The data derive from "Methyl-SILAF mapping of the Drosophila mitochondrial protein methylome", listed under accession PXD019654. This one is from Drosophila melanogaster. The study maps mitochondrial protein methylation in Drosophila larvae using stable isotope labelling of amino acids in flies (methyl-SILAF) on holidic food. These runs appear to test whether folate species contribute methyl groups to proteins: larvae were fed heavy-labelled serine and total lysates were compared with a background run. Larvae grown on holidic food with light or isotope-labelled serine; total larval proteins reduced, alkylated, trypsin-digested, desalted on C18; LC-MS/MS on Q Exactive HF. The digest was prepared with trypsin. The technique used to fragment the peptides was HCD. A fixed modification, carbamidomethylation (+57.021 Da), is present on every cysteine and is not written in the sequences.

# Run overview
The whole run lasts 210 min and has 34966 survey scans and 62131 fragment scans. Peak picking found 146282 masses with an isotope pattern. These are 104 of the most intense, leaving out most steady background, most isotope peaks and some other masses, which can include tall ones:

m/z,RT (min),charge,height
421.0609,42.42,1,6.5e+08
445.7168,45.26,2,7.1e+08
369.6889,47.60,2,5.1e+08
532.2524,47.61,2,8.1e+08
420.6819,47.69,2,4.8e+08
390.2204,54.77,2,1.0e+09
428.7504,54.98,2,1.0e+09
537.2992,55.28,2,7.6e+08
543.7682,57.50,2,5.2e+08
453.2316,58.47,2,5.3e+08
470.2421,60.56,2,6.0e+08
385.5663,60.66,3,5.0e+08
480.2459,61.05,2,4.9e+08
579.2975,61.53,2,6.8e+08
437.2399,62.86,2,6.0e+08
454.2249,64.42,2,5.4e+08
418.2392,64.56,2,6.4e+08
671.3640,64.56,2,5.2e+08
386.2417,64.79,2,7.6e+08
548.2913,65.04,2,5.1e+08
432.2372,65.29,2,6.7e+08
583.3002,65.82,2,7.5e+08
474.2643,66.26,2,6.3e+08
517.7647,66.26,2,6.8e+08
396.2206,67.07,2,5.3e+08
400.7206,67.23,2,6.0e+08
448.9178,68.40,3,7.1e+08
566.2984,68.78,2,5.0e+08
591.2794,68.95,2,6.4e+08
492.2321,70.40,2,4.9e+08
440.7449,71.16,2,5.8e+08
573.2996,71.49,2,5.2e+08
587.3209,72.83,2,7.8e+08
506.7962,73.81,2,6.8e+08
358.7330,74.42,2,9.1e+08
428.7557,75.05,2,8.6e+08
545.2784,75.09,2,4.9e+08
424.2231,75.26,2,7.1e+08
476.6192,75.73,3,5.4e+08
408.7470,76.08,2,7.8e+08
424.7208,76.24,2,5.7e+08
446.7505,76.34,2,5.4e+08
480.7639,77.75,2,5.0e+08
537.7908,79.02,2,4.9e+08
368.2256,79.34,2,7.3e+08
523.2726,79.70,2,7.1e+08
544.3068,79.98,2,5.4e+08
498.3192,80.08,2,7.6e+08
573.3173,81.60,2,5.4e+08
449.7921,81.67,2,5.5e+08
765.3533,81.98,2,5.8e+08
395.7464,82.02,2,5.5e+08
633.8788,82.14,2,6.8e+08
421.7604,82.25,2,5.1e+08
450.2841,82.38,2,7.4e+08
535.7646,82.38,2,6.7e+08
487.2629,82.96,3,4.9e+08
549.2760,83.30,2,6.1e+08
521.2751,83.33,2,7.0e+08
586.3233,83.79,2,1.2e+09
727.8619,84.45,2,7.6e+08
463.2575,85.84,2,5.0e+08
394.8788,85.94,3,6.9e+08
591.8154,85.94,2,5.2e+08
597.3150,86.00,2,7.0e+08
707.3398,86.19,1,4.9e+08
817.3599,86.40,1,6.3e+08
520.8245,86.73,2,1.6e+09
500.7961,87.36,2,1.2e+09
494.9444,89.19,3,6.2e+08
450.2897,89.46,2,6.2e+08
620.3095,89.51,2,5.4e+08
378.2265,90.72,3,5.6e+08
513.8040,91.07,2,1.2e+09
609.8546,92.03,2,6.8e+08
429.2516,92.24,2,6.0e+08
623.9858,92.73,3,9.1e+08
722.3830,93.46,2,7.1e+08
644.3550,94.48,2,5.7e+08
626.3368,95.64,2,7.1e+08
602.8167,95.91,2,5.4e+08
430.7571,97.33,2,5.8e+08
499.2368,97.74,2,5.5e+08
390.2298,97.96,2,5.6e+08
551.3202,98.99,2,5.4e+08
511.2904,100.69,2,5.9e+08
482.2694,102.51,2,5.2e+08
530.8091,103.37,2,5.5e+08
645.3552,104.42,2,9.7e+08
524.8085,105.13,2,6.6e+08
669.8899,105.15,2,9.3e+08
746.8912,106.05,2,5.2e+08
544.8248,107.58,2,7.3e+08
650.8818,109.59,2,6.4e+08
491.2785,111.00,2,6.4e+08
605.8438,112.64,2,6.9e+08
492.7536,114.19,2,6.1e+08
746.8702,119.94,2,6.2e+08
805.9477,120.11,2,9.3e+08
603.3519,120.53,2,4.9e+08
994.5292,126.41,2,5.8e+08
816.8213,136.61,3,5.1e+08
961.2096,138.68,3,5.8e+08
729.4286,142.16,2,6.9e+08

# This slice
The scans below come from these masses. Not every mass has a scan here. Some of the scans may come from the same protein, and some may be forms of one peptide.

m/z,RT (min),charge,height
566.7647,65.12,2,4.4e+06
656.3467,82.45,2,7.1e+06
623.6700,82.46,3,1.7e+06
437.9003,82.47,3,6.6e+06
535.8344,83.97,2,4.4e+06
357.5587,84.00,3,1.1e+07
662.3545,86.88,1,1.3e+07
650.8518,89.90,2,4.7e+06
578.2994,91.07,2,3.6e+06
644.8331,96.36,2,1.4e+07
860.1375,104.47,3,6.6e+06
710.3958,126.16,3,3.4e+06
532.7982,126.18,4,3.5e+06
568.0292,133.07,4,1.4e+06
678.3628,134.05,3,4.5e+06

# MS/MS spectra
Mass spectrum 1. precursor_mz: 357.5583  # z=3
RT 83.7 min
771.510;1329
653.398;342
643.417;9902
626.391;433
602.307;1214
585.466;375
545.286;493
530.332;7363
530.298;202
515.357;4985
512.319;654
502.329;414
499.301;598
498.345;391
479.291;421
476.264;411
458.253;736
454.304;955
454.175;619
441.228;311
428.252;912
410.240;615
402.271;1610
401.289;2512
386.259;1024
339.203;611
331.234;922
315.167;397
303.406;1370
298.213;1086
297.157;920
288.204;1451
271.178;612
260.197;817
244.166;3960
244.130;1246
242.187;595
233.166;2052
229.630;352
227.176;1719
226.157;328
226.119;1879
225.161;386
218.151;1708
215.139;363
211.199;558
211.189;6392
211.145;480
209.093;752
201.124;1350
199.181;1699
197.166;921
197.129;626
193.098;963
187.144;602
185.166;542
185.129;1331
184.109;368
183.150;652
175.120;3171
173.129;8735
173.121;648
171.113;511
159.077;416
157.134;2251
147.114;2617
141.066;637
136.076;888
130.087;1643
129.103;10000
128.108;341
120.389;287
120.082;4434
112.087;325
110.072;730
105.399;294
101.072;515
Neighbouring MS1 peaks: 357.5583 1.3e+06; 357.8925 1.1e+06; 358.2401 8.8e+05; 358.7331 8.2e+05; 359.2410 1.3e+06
Matched peaks:
| m/z | ion |
|---|---|
| 112.087 | Imm-R-NH3 |
| 157.134 | a2 |
| 175.120 | y1 |
| 185.129 | b2 |
| 271.178 | y2-NH3 |
| 288.204 | y2 |
| 315.167 | int. ADK |
| 386.259 | y6²⁺ |
| 401.289 | y3 |
| 410.240 | b4-H2O |
| 428.252 | b4 |
| 479.291 | y8²⁺ |
| 512.319 | y4-H2O |
| 530.332 | y4 |
| 626.391 | y5-NH3 |
| 643.417 | y5 |
| 771.510 | y6 |
Best candidate: LADKLEIIR - very high, 99%
Protein: Large ribosomal subunit protein bL33m (mRpL33, Q9W4L1)

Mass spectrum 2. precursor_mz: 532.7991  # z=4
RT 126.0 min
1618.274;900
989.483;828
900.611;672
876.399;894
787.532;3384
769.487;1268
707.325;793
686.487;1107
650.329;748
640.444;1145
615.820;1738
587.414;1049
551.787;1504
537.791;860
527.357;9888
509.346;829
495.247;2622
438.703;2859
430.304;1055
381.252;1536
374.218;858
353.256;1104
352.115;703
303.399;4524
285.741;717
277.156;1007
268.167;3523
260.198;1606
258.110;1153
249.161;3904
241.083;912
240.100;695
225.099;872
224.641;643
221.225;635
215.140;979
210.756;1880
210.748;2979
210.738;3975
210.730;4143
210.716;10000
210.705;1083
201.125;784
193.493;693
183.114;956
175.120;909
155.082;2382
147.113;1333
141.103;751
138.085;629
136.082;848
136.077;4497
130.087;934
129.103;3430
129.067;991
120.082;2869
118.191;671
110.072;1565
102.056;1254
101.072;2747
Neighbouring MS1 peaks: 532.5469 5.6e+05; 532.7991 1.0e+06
Matched peaks:
| m/z | ion |
|---|---|
| 101.072 | Imm-Q |
| 102.056 | Imm-E |
| 110.072 | Imm-H |
| 129.103 | y1-H2O |
| 130.087 | y1-NH3 |
| 147.113 | y1 |
| 225.099 | b2 |
| 260.198 | y2 |
| 268.167 | int. IPG |
| 381.252 | int. IPGI |
| 430.304 | y4 |
| 438.703 | b8²⁺ |
| 495.247 | b9²⁺ |
| 527.357 | y5 |
| 551.787 | b10²⁺ |
| 615.820 | b11²⁺ |
| 640.444 | y6 |
| 769.487 | y7 |
| 876.399 | b8 |
| 989.483 | b9 |
Best candidate: HSGQSLHELLQQEIPGILK isolated at M+1 - very high, 99%
Protein: Frataxin homolog, mitochondrial (fh, Q9W385)

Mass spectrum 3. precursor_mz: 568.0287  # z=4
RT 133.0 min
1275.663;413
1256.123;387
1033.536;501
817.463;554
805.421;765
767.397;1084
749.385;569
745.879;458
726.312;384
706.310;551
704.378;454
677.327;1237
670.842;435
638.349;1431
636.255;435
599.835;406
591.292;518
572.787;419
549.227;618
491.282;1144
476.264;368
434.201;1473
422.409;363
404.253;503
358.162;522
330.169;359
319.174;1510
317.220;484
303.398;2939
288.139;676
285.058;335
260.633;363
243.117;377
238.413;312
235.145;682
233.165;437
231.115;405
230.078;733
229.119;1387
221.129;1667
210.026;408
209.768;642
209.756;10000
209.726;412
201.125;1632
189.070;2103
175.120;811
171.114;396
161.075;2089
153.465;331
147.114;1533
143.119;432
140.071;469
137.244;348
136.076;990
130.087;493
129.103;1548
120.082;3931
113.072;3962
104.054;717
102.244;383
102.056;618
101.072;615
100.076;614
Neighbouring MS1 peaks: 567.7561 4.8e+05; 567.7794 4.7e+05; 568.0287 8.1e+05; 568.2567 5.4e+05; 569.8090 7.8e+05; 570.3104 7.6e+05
Matched peaks: nothing assigned
Best candidate: none found

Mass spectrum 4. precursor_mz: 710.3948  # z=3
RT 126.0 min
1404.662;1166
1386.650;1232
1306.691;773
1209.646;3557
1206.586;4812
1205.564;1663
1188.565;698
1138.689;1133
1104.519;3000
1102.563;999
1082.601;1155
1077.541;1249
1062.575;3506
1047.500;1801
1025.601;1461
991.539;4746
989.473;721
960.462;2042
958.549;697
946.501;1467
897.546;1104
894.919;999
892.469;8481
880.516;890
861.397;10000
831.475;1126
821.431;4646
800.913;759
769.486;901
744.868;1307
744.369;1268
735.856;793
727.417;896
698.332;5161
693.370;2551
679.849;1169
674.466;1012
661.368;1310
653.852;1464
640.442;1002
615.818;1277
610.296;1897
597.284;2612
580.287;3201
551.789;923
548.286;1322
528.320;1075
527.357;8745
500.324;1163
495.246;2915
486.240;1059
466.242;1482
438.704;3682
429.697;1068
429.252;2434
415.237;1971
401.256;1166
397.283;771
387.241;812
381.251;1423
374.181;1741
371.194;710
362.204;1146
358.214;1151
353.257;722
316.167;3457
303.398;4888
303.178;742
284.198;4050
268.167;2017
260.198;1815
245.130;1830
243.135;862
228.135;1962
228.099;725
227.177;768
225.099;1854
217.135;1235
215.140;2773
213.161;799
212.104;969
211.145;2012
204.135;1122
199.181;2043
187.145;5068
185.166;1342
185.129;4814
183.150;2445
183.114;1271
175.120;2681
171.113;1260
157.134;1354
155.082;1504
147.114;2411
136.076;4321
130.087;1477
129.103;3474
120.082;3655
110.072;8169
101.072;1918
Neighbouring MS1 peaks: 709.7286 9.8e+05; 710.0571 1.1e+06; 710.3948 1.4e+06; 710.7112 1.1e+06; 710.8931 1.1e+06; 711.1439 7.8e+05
Matched peaks:
| m/z | ion |
|---|---|
| 101.072 | Imm-Q |
| 110.072 | Imm-H |
| 129.103 | y1-H2O |
| 130.087 | y1-NH3 |
| 147.114 | y1 |
| 187.145 | y3²⁺ |
| 225.099 | b2 |
| 260.198 | y2 |
| 268.167 | int. IPG |
| 284.198 | int. GIL |
| 371.194 | int. QEI |
| 374.181 | b7²⁺ |
| 381.251 | int. IPGI |
| 429.697 | b8-H2O²⁺ |
| 438.704 | b8²⁺ |
| 466.242 | int. QSLH |
| 486.240 | b9-H2O²⁺ |
| 495.246 | b9²⁺ |
| 527.357 | y5 |
| 551.789 | b10²⁺ |
| 610.296 | b6 |
| 615.818 | b11²⁺ |
| 640.442 | y6 |
| 679.849 | b12²⁺ |
| 735.856 | b13-NH3²⁺ |
| 744.369 | b13²⁺ |
| 744.868 | b13²⁺ M+1 |
| 769.486 | y7 |
| 800.913 | b14²⁺ |
| 880.516 | y8-NH3 |
| 897.546 | y8 |
| 1025.601 | y9 |
| 1102.563 | b10 |
| 1138.689 | y10 |
Best candidate: HSGQSLHELLQQEIPGILK isolated at M+2 - very high, 99%
Protein: Frataxin homolog, mitochondrial (fh, Q9W385)

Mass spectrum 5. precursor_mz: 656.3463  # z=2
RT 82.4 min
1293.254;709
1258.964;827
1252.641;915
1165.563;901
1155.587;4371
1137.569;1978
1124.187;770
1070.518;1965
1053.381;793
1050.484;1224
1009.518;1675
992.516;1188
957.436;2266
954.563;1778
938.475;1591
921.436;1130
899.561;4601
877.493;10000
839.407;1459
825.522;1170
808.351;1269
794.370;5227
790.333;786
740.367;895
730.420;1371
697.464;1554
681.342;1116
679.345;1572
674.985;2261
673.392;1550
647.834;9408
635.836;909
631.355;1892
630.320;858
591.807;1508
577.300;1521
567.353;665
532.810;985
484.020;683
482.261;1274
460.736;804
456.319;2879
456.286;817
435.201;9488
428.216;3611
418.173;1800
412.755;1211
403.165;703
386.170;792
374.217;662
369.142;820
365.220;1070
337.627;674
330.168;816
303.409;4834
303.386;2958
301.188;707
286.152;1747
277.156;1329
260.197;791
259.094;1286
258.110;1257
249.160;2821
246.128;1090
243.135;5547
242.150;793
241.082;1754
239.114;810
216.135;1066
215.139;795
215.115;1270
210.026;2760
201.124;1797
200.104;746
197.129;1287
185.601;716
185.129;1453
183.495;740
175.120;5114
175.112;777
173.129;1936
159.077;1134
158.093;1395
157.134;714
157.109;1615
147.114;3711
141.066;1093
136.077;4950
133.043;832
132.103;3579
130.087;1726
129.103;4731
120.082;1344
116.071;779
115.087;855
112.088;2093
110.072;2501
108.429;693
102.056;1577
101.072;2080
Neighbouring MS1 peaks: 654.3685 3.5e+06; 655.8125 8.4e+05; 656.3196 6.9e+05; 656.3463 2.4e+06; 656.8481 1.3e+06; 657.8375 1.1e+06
Matched peaks:
| m/z | ion |
|---|---|
| 112.088 | Imm-R-NH3 |
| 120.082 | Imm-F |
| 136.077 | Imm-Y |
| 157.109 | y1-H2O |
| 158.093 | y1-NH3 |
| 175.120 | y1 |
| 200.104 | int. AAG |
| 215.115 | y2-NH3 |
| 242.150 | int. VAA |
| 286.152 | y3-NH3 |
| 374.217 | y4 |
| 418.173 | b3-NH3 |
| 435.201 | b3 |
| 460.736 | b8-H2O²⁺ |
| 631.355 | y7 |
| 647.834 | precursor-NH3²⁺ |
| 681.342 | b5 |
| 730.420 | y8 |
| 839.407 | b7 |
| 877.493 | y9 |
| 938.475 | b8 |
| 992.516 | y10 |
| 1009.518 | b9 |
| 1137.569 | b11 |
| 1155.587 | y11 |
Best candidate: RYDFVGTVAAGR - very high, 99%
Protein: Frataxin homolog, mitochondrial (fh, Q9W385)

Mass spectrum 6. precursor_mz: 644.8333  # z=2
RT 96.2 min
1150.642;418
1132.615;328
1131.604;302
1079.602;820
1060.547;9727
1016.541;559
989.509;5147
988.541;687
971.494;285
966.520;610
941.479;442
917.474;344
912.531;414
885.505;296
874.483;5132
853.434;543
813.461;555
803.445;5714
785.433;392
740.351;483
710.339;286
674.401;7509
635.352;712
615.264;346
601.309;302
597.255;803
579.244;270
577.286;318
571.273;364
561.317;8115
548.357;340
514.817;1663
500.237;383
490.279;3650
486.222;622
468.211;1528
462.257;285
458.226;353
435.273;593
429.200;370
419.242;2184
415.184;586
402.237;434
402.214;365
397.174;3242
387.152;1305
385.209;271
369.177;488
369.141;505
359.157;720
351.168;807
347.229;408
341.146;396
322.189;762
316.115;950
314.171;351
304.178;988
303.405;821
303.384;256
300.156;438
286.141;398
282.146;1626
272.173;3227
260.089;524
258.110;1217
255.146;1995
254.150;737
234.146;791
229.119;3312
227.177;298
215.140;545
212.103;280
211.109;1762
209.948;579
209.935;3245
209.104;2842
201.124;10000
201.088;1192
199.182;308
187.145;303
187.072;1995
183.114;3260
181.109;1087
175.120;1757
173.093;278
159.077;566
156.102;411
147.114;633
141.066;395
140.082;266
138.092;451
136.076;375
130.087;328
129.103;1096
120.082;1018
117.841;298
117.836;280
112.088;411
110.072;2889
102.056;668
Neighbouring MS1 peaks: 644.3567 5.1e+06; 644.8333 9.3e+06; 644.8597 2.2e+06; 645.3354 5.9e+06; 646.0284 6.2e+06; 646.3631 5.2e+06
Matched peaks:
| m/z | ion |
|---|---|
| 102.056 | a1 |
| 112.088 | Imm-R-NH3 |
| 120.082 | Imm-F |
| 159.077 | int. AD-CO |
| 173.093 | int. AE-CO |
| 175.120 | y1 |
| 187.072 | int. AD |
| 201.088 | int. AE |
| 201.124 | a2 |
| 211.109 | b2-H2O |
| 229.119 | b2 |
| 255.146 | y2-NH3 |
| 258.110 | int. ADA |
| 272.173 | y2 |
| 282.146 | b3-H2O |
| 286.141 | int. VAD |
| 300.156 | b3 |
| 314.171 | int. AEI |
| 316.115 | int. DAE |
| 385.209 | int. AEIA |
| 387.152 | int. ADAE |
| 397.174 | b4-H2O |
| 402.214 | y3-NH3 |
| 415.184 | b4 |
| 419.242 | y3 |
| 429.200 | int. DAEI |
| 458.226 | a5 |
| 468.211 | b5-H2O |
| 486.222 | b5 |
| 490.279 | y4 |
| 561.317 | y5 |
| 597.255 | b6-H2O |
| 615.264 | b6 |
| 674.401 | y6 |
| 710.339 | b7-H2O |
| 785.433 | y7-H2O |
| 803.445 | y7 |
| 874.483 | y8 |
| 971.494 | y9-H2O |
| 989.509 | y9 |
| 1060.547 | y10 |
Best candidate: EVADAEIAAFPR - very high, 99%
Protein: 28S ribosomal protein S14, mitochondrial (A0JQ38)
Probable co-eluting peptide: HALIIYDDLSK (2+), giving y1 147.114, b2 209.104, y2 234.146, b3 322.189, y3 347.229, b4 435.273, y4 462.257, b5 548.357, y5 577.286, y6 740.351, y7 853.434, b8 941.479, y8 966.520, y9 1079.602, y10 1150.642

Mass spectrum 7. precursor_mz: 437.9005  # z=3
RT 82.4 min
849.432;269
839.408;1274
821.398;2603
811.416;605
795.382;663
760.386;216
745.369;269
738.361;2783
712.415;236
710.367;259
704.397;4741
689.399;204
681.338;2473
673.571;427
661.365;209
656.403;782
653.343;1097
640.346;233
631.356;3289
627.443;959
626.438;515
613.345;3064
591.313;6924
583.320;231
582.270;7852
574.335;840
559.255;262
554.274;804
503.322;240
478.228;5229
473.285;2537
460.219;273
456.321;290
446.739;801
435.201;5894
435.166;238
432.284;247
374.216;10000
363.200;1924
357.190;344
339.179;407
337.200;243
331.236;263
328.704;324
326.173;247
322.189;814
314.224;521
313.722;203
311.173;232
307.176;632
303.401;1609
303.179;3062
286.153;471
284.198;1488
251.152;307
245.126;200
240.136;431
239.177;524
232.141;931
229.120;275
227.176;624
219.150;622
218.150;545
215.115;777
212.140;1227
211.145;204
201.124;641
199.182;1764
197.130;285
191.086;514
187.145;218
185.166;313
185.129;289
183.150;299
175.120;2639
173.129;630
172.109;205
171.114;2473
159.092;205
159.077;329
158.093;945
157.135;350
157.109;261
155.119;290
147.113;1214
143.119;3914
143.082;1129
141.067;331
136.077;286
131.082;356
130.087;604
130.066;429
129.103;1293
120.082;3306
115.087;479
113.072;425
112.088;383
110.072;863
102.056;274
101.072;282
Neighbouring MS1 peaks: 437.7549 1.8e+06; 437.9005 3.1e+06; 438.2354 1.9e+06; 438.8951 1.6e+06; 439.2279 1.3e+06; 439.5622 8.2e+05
Same neutral mass as scan 5, at another charge and at about the same time. Shared peaks include that scan's b3, b5, b7, y1, y4 and y7.
Matched peaks:
| m/z | ion |
|---|---|
| 112.088 | Imm-R-NH3 |
| 115.087 | int. AA-CO |
| 120.082 | Imm-F |
| 131.082 | int. GT-CO |
| 136.077 | Imm-Y |
| 141.067 | int. GT-H2O |
| 143.082 | int. AA |
| 143.119 | int. VA-CO |
| 157.109 | y1-H2O |
| 158.093 | y1-NH3 |
| 159.077 | int. GT |
| 171.114 | int. VA |
| 173.129 | int. TV-CO |
| 175.120 | y1 |
| 201.124 | int. TV |
| 215.115 | y2-NH3 |
| 232.141 | y2 |
| 286.153 | y3-NH3 |
| 303.179 | y3 |
| 307.176 | y7-H2O²⁺ |
| 357.190 | y4-NH3 |
| 374.216 | y4 |
| 435.201 | b3 |
| 473.285 | y5 |
| 554.274 | a4 |
| 574.335 | y6 |
| 582.270 | b4 |
| 613.345 | y7-H2O |
| 631.356 | y7 |
| 653.343 | a5 |
| 681.338 | b5 |
| 710.367 | a6 |
| 712.415 | y8-H2O |
| 738.361 | b6 |
| 811.416 | a7 |
| 821.398 | b7-H2O |
| 839.408 | b7 |
Best candidate: RYDFVGTVAAGR - very high, 99%
Protein: Frataxin homolog, mitochondrial (fh, Q9W385)

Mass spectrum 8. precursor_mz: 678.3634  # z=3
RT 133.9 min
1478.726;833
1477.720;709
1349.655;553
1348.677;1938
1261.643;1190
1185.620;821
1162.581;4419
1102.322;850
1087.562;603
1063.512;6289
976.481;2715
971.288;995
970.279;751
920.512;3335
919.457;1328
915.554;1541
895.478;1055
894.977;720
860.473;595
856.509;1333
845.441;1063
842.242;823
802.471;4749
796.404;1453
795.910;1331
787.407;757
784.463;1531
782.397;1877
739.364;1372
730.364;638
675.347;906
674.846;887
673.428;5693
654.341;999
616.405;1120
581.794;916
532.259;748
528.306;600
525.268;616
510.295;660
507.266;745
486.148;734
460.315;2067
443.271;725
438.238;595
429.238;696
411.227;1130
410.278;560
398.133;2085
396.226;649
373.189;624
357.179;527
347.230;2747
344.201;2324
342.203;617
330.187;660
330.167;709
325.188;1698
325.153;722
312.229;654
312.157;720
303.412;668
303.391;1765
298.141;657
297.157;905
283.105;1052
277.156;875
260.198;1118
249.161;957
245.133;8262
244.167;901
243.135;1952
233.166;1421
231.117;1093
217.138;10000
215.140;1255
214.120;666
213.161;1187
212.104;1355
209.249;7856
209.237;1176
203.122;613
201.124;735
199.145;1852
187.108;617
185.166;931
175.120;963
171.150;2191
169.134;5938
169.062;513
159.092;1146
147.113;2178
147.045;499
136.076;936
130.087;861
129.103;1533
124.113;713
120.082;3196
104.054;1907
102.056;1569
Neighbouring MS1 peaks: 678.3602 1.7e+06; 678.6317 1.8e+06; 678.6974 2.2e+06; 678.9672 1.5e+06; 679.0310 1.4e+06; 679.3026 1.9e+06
Matched peaks:
| m/z | ion |
|---|---|
| 102.056 | Imm-E |
| 104.054 | Imm-M |
| 120.082 | Imm-F |
| 175.120 | y1 |
| 217.138 | a2 |
| 245.133 | b2 |
| 312.157 | int. LES-H2O |
| 312.229 | int. VVL |
| 330.167 | int. LES |
| 330.187 | int. MVV |
| 342.203 | int. VLE |
| 344.201 | b3 |
| 429.238 | int. VLES |
| 443.271 | b4 |
| 507.266 | y4 |
| 532.259 | y9²⁺ |
| 581.794 | y10²⁺ |
| 654.341 | y5 |
| 674.846 | y12²⁺ |
| 675.347 | y12²⁺ M+1 |
| 730.364 | y13-H2O²⁺ |
| 739.364 | y13²⁺ |
| 782.397 | y6 |
| 795.910 | y14²⁺ |
| 845.441 | y15²⁺ |
| 894.977 | y16²⁺ |
| 895.478 | y16²⁺ M+1 |
| 919.457 | y7 |
| 976.481 | y8 |
| 1063.512 | y9 |
| 1162.581 | y10 |
| 1261.643 | y11 |
| 1348.677 | y12 |
| 1477.720 | y13 |
| 1478.726 | y13 M+1 |
Best candidate: IMVVLESVVSGHQFNAFR - very high, 99%
Protein: Large ribosomal subunit protein bL33m (mRpL33, Q9W4L1)

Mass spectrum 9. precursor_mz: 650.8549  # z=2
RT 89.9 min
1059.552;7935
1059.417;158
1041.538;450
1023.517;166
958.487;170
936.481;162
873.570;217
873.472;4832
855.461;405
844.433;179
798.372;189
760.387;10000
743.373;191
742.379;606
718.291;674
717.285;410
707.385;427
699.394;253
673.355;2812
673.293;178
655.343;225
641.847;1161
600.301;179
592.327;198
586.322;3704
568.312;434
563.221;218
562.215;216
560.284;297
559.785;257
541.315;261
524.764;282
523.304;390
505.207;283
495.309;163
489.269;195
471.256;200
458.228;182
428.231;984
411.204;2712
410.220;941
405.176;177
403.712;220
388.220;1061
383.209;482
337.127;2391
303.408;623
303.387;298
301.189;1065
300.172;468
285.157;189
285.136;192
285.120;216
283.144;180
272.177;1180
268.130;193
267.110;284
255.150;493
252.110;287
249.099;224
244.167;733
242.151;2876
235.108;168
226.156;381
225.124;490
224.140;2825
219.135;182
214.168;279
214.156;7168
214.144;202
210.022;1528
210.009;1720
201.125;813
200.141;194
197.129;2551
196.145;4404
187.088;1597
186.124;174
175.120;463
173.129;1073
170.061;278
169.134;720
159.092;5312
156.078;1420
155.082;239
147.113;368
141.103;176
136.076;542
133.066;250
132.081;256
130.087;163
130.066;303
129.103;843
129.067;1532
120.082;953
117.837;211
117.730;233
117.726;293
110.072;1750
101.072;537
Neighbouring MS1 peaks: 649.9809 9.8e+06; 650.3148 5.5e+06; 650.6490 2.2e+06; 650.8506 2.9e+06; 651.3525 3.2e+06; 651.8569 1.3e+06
Matched peaks:
| m/z | ion |
|---|---|
| 101.072 | a1 |
| 129.103 | y1-H2O |
| 130.087 | y1-NH3 |
| 147.113 | y1 |
| 155.082 | int. GP |
| 159.092 | Imm-W |
| 173.129 | int. LS-CO |
| 201.125 | int. LS |
| 214.156 | a2 |
| 224.140 | b2-H2O |
| 225.124 | b2-NH3 |
| 226.156 | y2-H2O |
| 242.151 | b2 |
| 244.167 | y2 |
| 272.177 | int. IW-CO |
| 300.172 | int. IW |
| 301.189 | y3 |
| 388.220 | y4 |
| 410.220 | b3-H2O |
| 411.204 | b3-NH3 |
| 428.231 | b3 |
| 471.256 | y5-H2O |
| 489.269 | y5 |
| 523.304 | b4-H2O |
| 541.315 | b4 |
| 568.312 | y6-H2O |
| 586.322 | y6 |
| 641.847 | precursor-H2O²⁺ |
| 655.343 | y7-H2O |
| 673.355 | y7 |
| 742.379 | y8-H2O |
| 760.387 | y8 |
| 855.461 | y9-H2O |
| 873.472 | y9 |
| 1041.538 | y10-H2O |
| 1059.552 | y10 |
Best candidate: QIWLSSPTSGPK - very high, 99%
Protein: Frataxin homolog, mitochondrial (fh, Q9W385)

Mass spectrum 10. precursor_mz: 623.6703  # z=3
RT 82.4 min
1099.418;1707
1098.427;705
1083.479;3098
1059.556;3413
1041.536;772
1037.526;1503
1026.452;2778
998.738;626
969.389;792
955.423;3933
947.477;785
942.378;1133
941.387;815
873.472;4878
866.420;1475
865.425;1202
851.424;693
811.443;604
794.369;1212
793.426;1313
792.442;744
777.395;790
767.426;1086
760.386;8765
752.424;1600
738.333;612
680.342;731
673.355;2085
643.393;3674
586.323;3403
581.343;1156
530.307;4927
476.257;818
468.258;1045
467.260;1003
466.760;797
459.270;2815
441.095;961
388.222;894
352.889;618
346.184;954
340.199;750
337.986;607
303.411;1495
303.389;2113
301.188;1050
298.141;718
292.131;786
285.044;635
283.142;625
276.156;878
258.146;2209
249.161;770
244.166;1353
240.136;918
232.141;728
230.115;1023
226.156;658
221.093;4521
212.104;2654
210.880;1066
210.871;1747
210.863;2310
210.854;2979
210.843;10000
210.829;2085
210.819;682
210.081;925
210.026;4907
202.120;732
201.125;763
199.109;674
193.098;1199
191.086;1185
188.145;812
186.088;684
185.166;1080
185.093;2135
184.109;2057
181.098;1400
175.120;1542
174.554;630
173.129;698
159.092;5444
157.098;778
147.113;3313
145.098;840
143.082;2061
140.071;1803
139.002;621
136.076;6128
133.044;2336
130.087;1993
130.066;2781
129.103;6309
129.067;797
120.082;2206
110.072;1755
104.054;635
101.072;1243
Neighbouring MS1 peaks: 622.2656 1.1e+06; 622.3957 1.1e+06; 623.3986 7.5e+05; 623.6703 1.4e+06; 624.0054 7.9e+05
Relative to scan 9, the neutral mass is about 568.29 Da heavier. Shared peaks include scan 9's y2, y3, y4, y6, y7, y8, y9 and y10.
Matched peaks:
| m/z | ion |
|---|---|
| 101.072 | a1 |
| 129.103 | y1-H2O |
| 130.087 | y1-NH3 |
| 147.113 | y1 |
| 159.092 | Imm-W |
| 202.120 | a2 |
| 212.104 | b2-H2O |
| 226.156 | y2-H2O |
| 230.115 | b2 |
| 244.166 | y2 |
| 301.188 | y3 |
| 340.199 | int. PNK |
| 388.222 | y4 |
| 468.258 | int. PNKQ |
| 581.343 | int. PNKQI |
| 586.323 | y6 |
| 673.355 | y7 |
| 680.342 | b6-NH3 |
| 760.386 | y8 |
| 767.426 | int. PNKQIW |
| 792.442 | b7-H2O |
| 793.426 | b7-NH3 |
| 811.443 | y15-H2O²⁺ |
| 873.472 | y9 |
| 1041.536 | y10-H2O |
| 1059.556 | y10 |
Best candidate: QTPNKQIWLSSPTSGPK - very high, 99%
Protein: Frataxin homolog, mitochondrial (fh, Q9W385)

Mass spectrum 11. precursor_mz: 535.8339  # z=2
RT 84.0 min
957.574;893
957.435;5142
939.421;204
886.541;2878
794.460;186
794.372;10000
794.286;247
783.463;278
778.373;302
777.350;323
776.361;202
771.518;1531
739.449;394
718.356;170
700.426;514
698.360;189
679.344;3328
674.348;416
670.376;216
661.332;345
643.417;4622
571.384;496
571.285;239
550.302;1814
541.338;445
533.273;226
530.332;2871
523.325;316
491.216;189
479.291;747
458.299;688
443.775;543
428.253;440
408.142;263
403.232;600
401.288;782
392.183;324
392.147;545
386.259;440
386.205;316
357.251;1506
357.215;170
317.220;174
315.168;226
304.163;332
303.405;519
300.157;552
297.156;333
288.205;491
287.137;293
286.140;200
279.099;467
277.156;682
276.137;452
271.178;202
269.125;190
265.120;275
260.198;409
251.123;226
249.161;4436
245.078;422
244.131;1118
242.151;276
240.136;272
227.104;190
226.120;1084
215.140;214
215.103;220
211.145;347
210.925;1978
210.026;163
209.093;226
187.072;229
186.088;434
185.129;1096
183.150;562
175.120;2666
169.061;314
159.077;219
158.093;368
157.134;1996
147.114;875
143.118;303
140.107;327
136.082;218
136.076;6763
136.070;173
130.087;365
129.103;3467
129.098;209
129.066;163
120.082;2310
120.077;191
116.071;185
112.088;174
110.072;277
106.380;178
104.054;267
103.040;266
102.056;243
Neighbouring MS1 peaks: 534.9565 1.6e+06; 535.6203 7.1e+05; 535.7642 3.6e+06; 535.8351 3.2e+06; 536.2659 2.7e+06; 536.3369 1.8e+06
The same neutral mass as scan 1, in a different charge state and at about the same time. Shared peaks include that scan's y1, y2, y3, y4, y5, y6, y6²⁺ and y8²⁺.
Matched peaks:
| m/z | ion |
|---|---|
| 102.056 | Imm-E |
| 112.088 | Imm-R-NH3 |
| 157.134 | a2 |
| 158.093 | y1-NH3 |
| 175.120 | y1 |
| 185.129 | b2 |
| 271.178 | y2-NH3 |
| 288.205 | y2 |
| 300.157 | b3 |
| 315.168 | int. ADK |
| 357.215 | int. DKL |
| 386.259 | y6²⁺ |
| 401.288 | y3 |
| 428.253 | b4 |
| 443.775 | y7²⁺ |
| 479.291 | y8²⁺ |
| 523.325 | b5-H2O |
| 530.332 | y4 |
| 541.338 | b5 |
| 643.417 | y5 |
| 670.376 | b6 |
| 771.518 | y6 |
| 783.463 | b7 |
| 886.541 | y7 |
| 957.574 | y8 |
Best candidate: LADKLEIIR - very high, 99%
Protein: Large ribosomal subunit protein bL33m (mRpL33, Q9W4L1)
Probable co-eluting peptide: GQKEGAFNAEITPIK (3+), giving y1 147.114, b2 186.088, y2 260.198, y3 357.251, y4 458.299, b6 571.285, y5 571.384, y6 700.426, b7 718.356

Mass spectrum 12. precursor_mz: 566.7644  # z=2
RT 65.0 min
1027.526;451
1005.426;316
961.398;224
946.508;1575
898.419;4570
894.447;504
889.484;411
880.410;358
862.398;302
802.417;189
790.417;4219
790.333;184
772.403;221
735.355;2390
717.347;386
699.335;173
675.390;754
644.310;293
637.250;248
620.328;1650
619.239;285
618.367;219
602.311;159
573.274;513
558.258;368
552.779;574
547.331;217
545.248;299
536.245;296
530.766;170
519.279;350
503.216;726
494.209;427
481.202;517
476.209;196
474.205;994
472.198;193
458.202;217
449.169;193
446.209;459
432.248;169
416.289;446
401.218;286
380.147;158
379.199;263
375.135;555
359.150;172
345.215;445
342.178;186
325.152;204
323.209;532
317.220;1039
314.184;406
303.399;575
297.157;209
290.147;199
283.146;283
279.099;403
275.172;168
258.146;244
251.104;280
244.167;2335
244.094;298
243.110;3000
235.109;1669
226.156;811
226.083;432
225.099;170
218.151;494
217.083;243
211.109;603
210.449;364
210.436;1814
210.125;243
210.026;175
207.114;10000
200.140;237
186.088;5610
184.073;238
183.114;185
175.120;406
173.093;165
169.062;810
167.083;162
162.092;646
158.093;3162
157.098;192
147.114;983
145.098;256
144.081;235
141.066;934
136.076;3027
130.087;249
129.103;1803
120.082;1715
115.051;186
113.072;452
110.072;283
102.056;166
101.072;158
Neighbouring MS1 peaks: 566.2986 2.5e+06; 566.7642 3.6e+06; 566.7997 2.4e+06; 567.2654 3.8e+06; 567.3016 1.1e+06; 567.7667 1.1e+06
Matched peaks: nothing assigned
Best candidate: no reliable match
Some peaks fit a peptide that may have been co-isolated: NAGVDGAMVVAK (2+), giving y1 147.114, b2 186.088, y2 218.151, b3 243.110, y3 317.220, b4 342.178, y4 416.289, y5 547.331, y6 618.367, y7 675.390, y8 790.417, y9 889.484, y10 946.508

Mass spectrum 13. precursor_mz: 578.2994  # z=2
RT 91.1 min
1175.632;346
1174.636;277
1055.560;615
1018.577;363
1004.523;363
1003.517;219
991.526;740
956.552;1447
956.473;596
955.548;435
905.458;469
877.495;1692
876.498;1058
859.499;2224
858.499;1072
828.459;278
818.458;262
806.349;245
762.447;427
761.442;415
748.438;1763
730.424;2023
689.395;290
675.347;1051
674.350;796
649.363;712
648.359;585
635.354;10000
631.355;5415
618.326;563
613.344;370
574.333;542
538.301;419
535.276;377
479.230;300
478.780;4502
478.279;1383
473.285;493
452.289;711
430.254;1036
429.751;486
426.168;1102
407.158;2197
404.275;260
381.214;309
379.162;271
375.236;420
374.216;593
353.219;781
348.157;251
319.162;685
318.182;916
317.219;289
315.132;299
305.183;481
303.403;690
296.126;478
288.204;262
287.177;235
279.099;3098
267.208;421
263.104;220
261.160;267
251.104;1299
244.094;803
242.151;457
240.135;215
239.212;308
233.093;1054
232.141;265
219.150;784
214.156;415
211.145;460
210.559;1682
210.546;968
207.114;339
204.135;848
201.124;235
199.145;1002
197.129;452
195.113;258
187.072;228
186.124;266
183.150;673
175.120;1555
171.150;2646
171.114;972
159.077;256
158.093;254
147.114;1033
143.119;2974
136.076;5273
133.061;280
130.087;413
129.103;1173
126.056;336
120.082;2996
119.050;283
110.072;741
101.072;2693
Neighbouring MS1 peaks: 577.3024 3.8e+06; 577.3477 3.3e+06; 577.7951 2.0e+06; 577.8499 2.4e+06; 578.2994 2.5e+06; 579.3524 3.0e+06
Relative to scan 5, this peptide measures about 156.09 Da lighter. Shared peaks include scan 5's y1, y4, y7, y8 and y9. Shifted by that mass: scan 5's b3 to 279.099 (b2 here).
Matched peaks:
| m/z | ion |
|---|---|
| 120.082 | Imm-F |
| 136.076 | Imm-Y |
| 158.093 | y1-NH3 |
| 175.120 | y1 |
| 232.141 | y2 |
| 242.151 | int. VAA |
| 251.104 | a2 |
| 279.099 | b2 |
| 374.216 | y4 |
| 426.168 | b3 |
| 473.285 | y5 |
| 574.333 | y6 |
| 613.344 | y7-H2O |
| 631.355 | y7 |
| 730.424 | y8 |
| 877.495 | y9 |
Best candidate: YDFVGTVAAGR - high, 90%; else YDQLPYSIR isolated at M+1 - very low, 5%
The evidence is split between these peptides.
Protein: Frataxin homolog, mitochondrial (fh, Q9W385)
Probable co-eluting peptide: VVPPILTETGK (2+), giving y1 147.114, b2 199.145, y2 204.135, y3 305.183, y5 535.276, y6 648.359, y7 761.442, y8 858.499, y9 955.548

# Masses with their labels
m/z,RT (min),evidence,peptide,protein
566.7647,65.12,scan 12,no label,-
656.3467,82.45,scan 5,RYDFVGTVAAGR,fh
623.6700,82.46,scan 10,QTPNKQIWLSSPTSGPK,fh
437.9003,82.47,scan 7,RYDFVGTVAAGR,fh
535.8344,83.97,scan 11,LADKLEIIR,mRpL33
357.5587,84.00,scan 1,LADKLEIIR,mRpL33
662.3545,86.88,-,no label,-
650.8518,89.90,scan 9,QIWLSSPTSGPK,fh
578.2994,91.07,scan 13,YDFVGTVAAGR,fh
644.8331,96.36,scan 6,EVADAEIAAFPR,"28S ribosomal protein S14, mitochondrial (A0JQ38)"
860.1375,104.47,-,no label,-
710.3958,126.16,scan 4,HSGQSLHELLQQEIPGILK isolated at M+2,fh
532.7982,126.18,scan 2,HSGQSLHELLQQEIPGILK isolated at M+1,fh
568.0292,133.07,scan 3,no label,-
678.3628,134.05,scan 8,IMVVLESVVSGHQFNAFR,mRpL33

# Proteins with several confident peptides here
- Scans 1, 8 and 11: 2 peptides of Large ribosomal subunit protein bL33m (mRpL33, Q9W4L1). These scans cover residues 16-33 and 36-44 of its 64 residues.
- Scans 2, 4, 5, 7, 9, 10 and 13: 5 peptides of Frataxin homolog, mitochondrial (fh, Q9W385). These scans cover residues 126-154 and 159-177 of its 190 residues.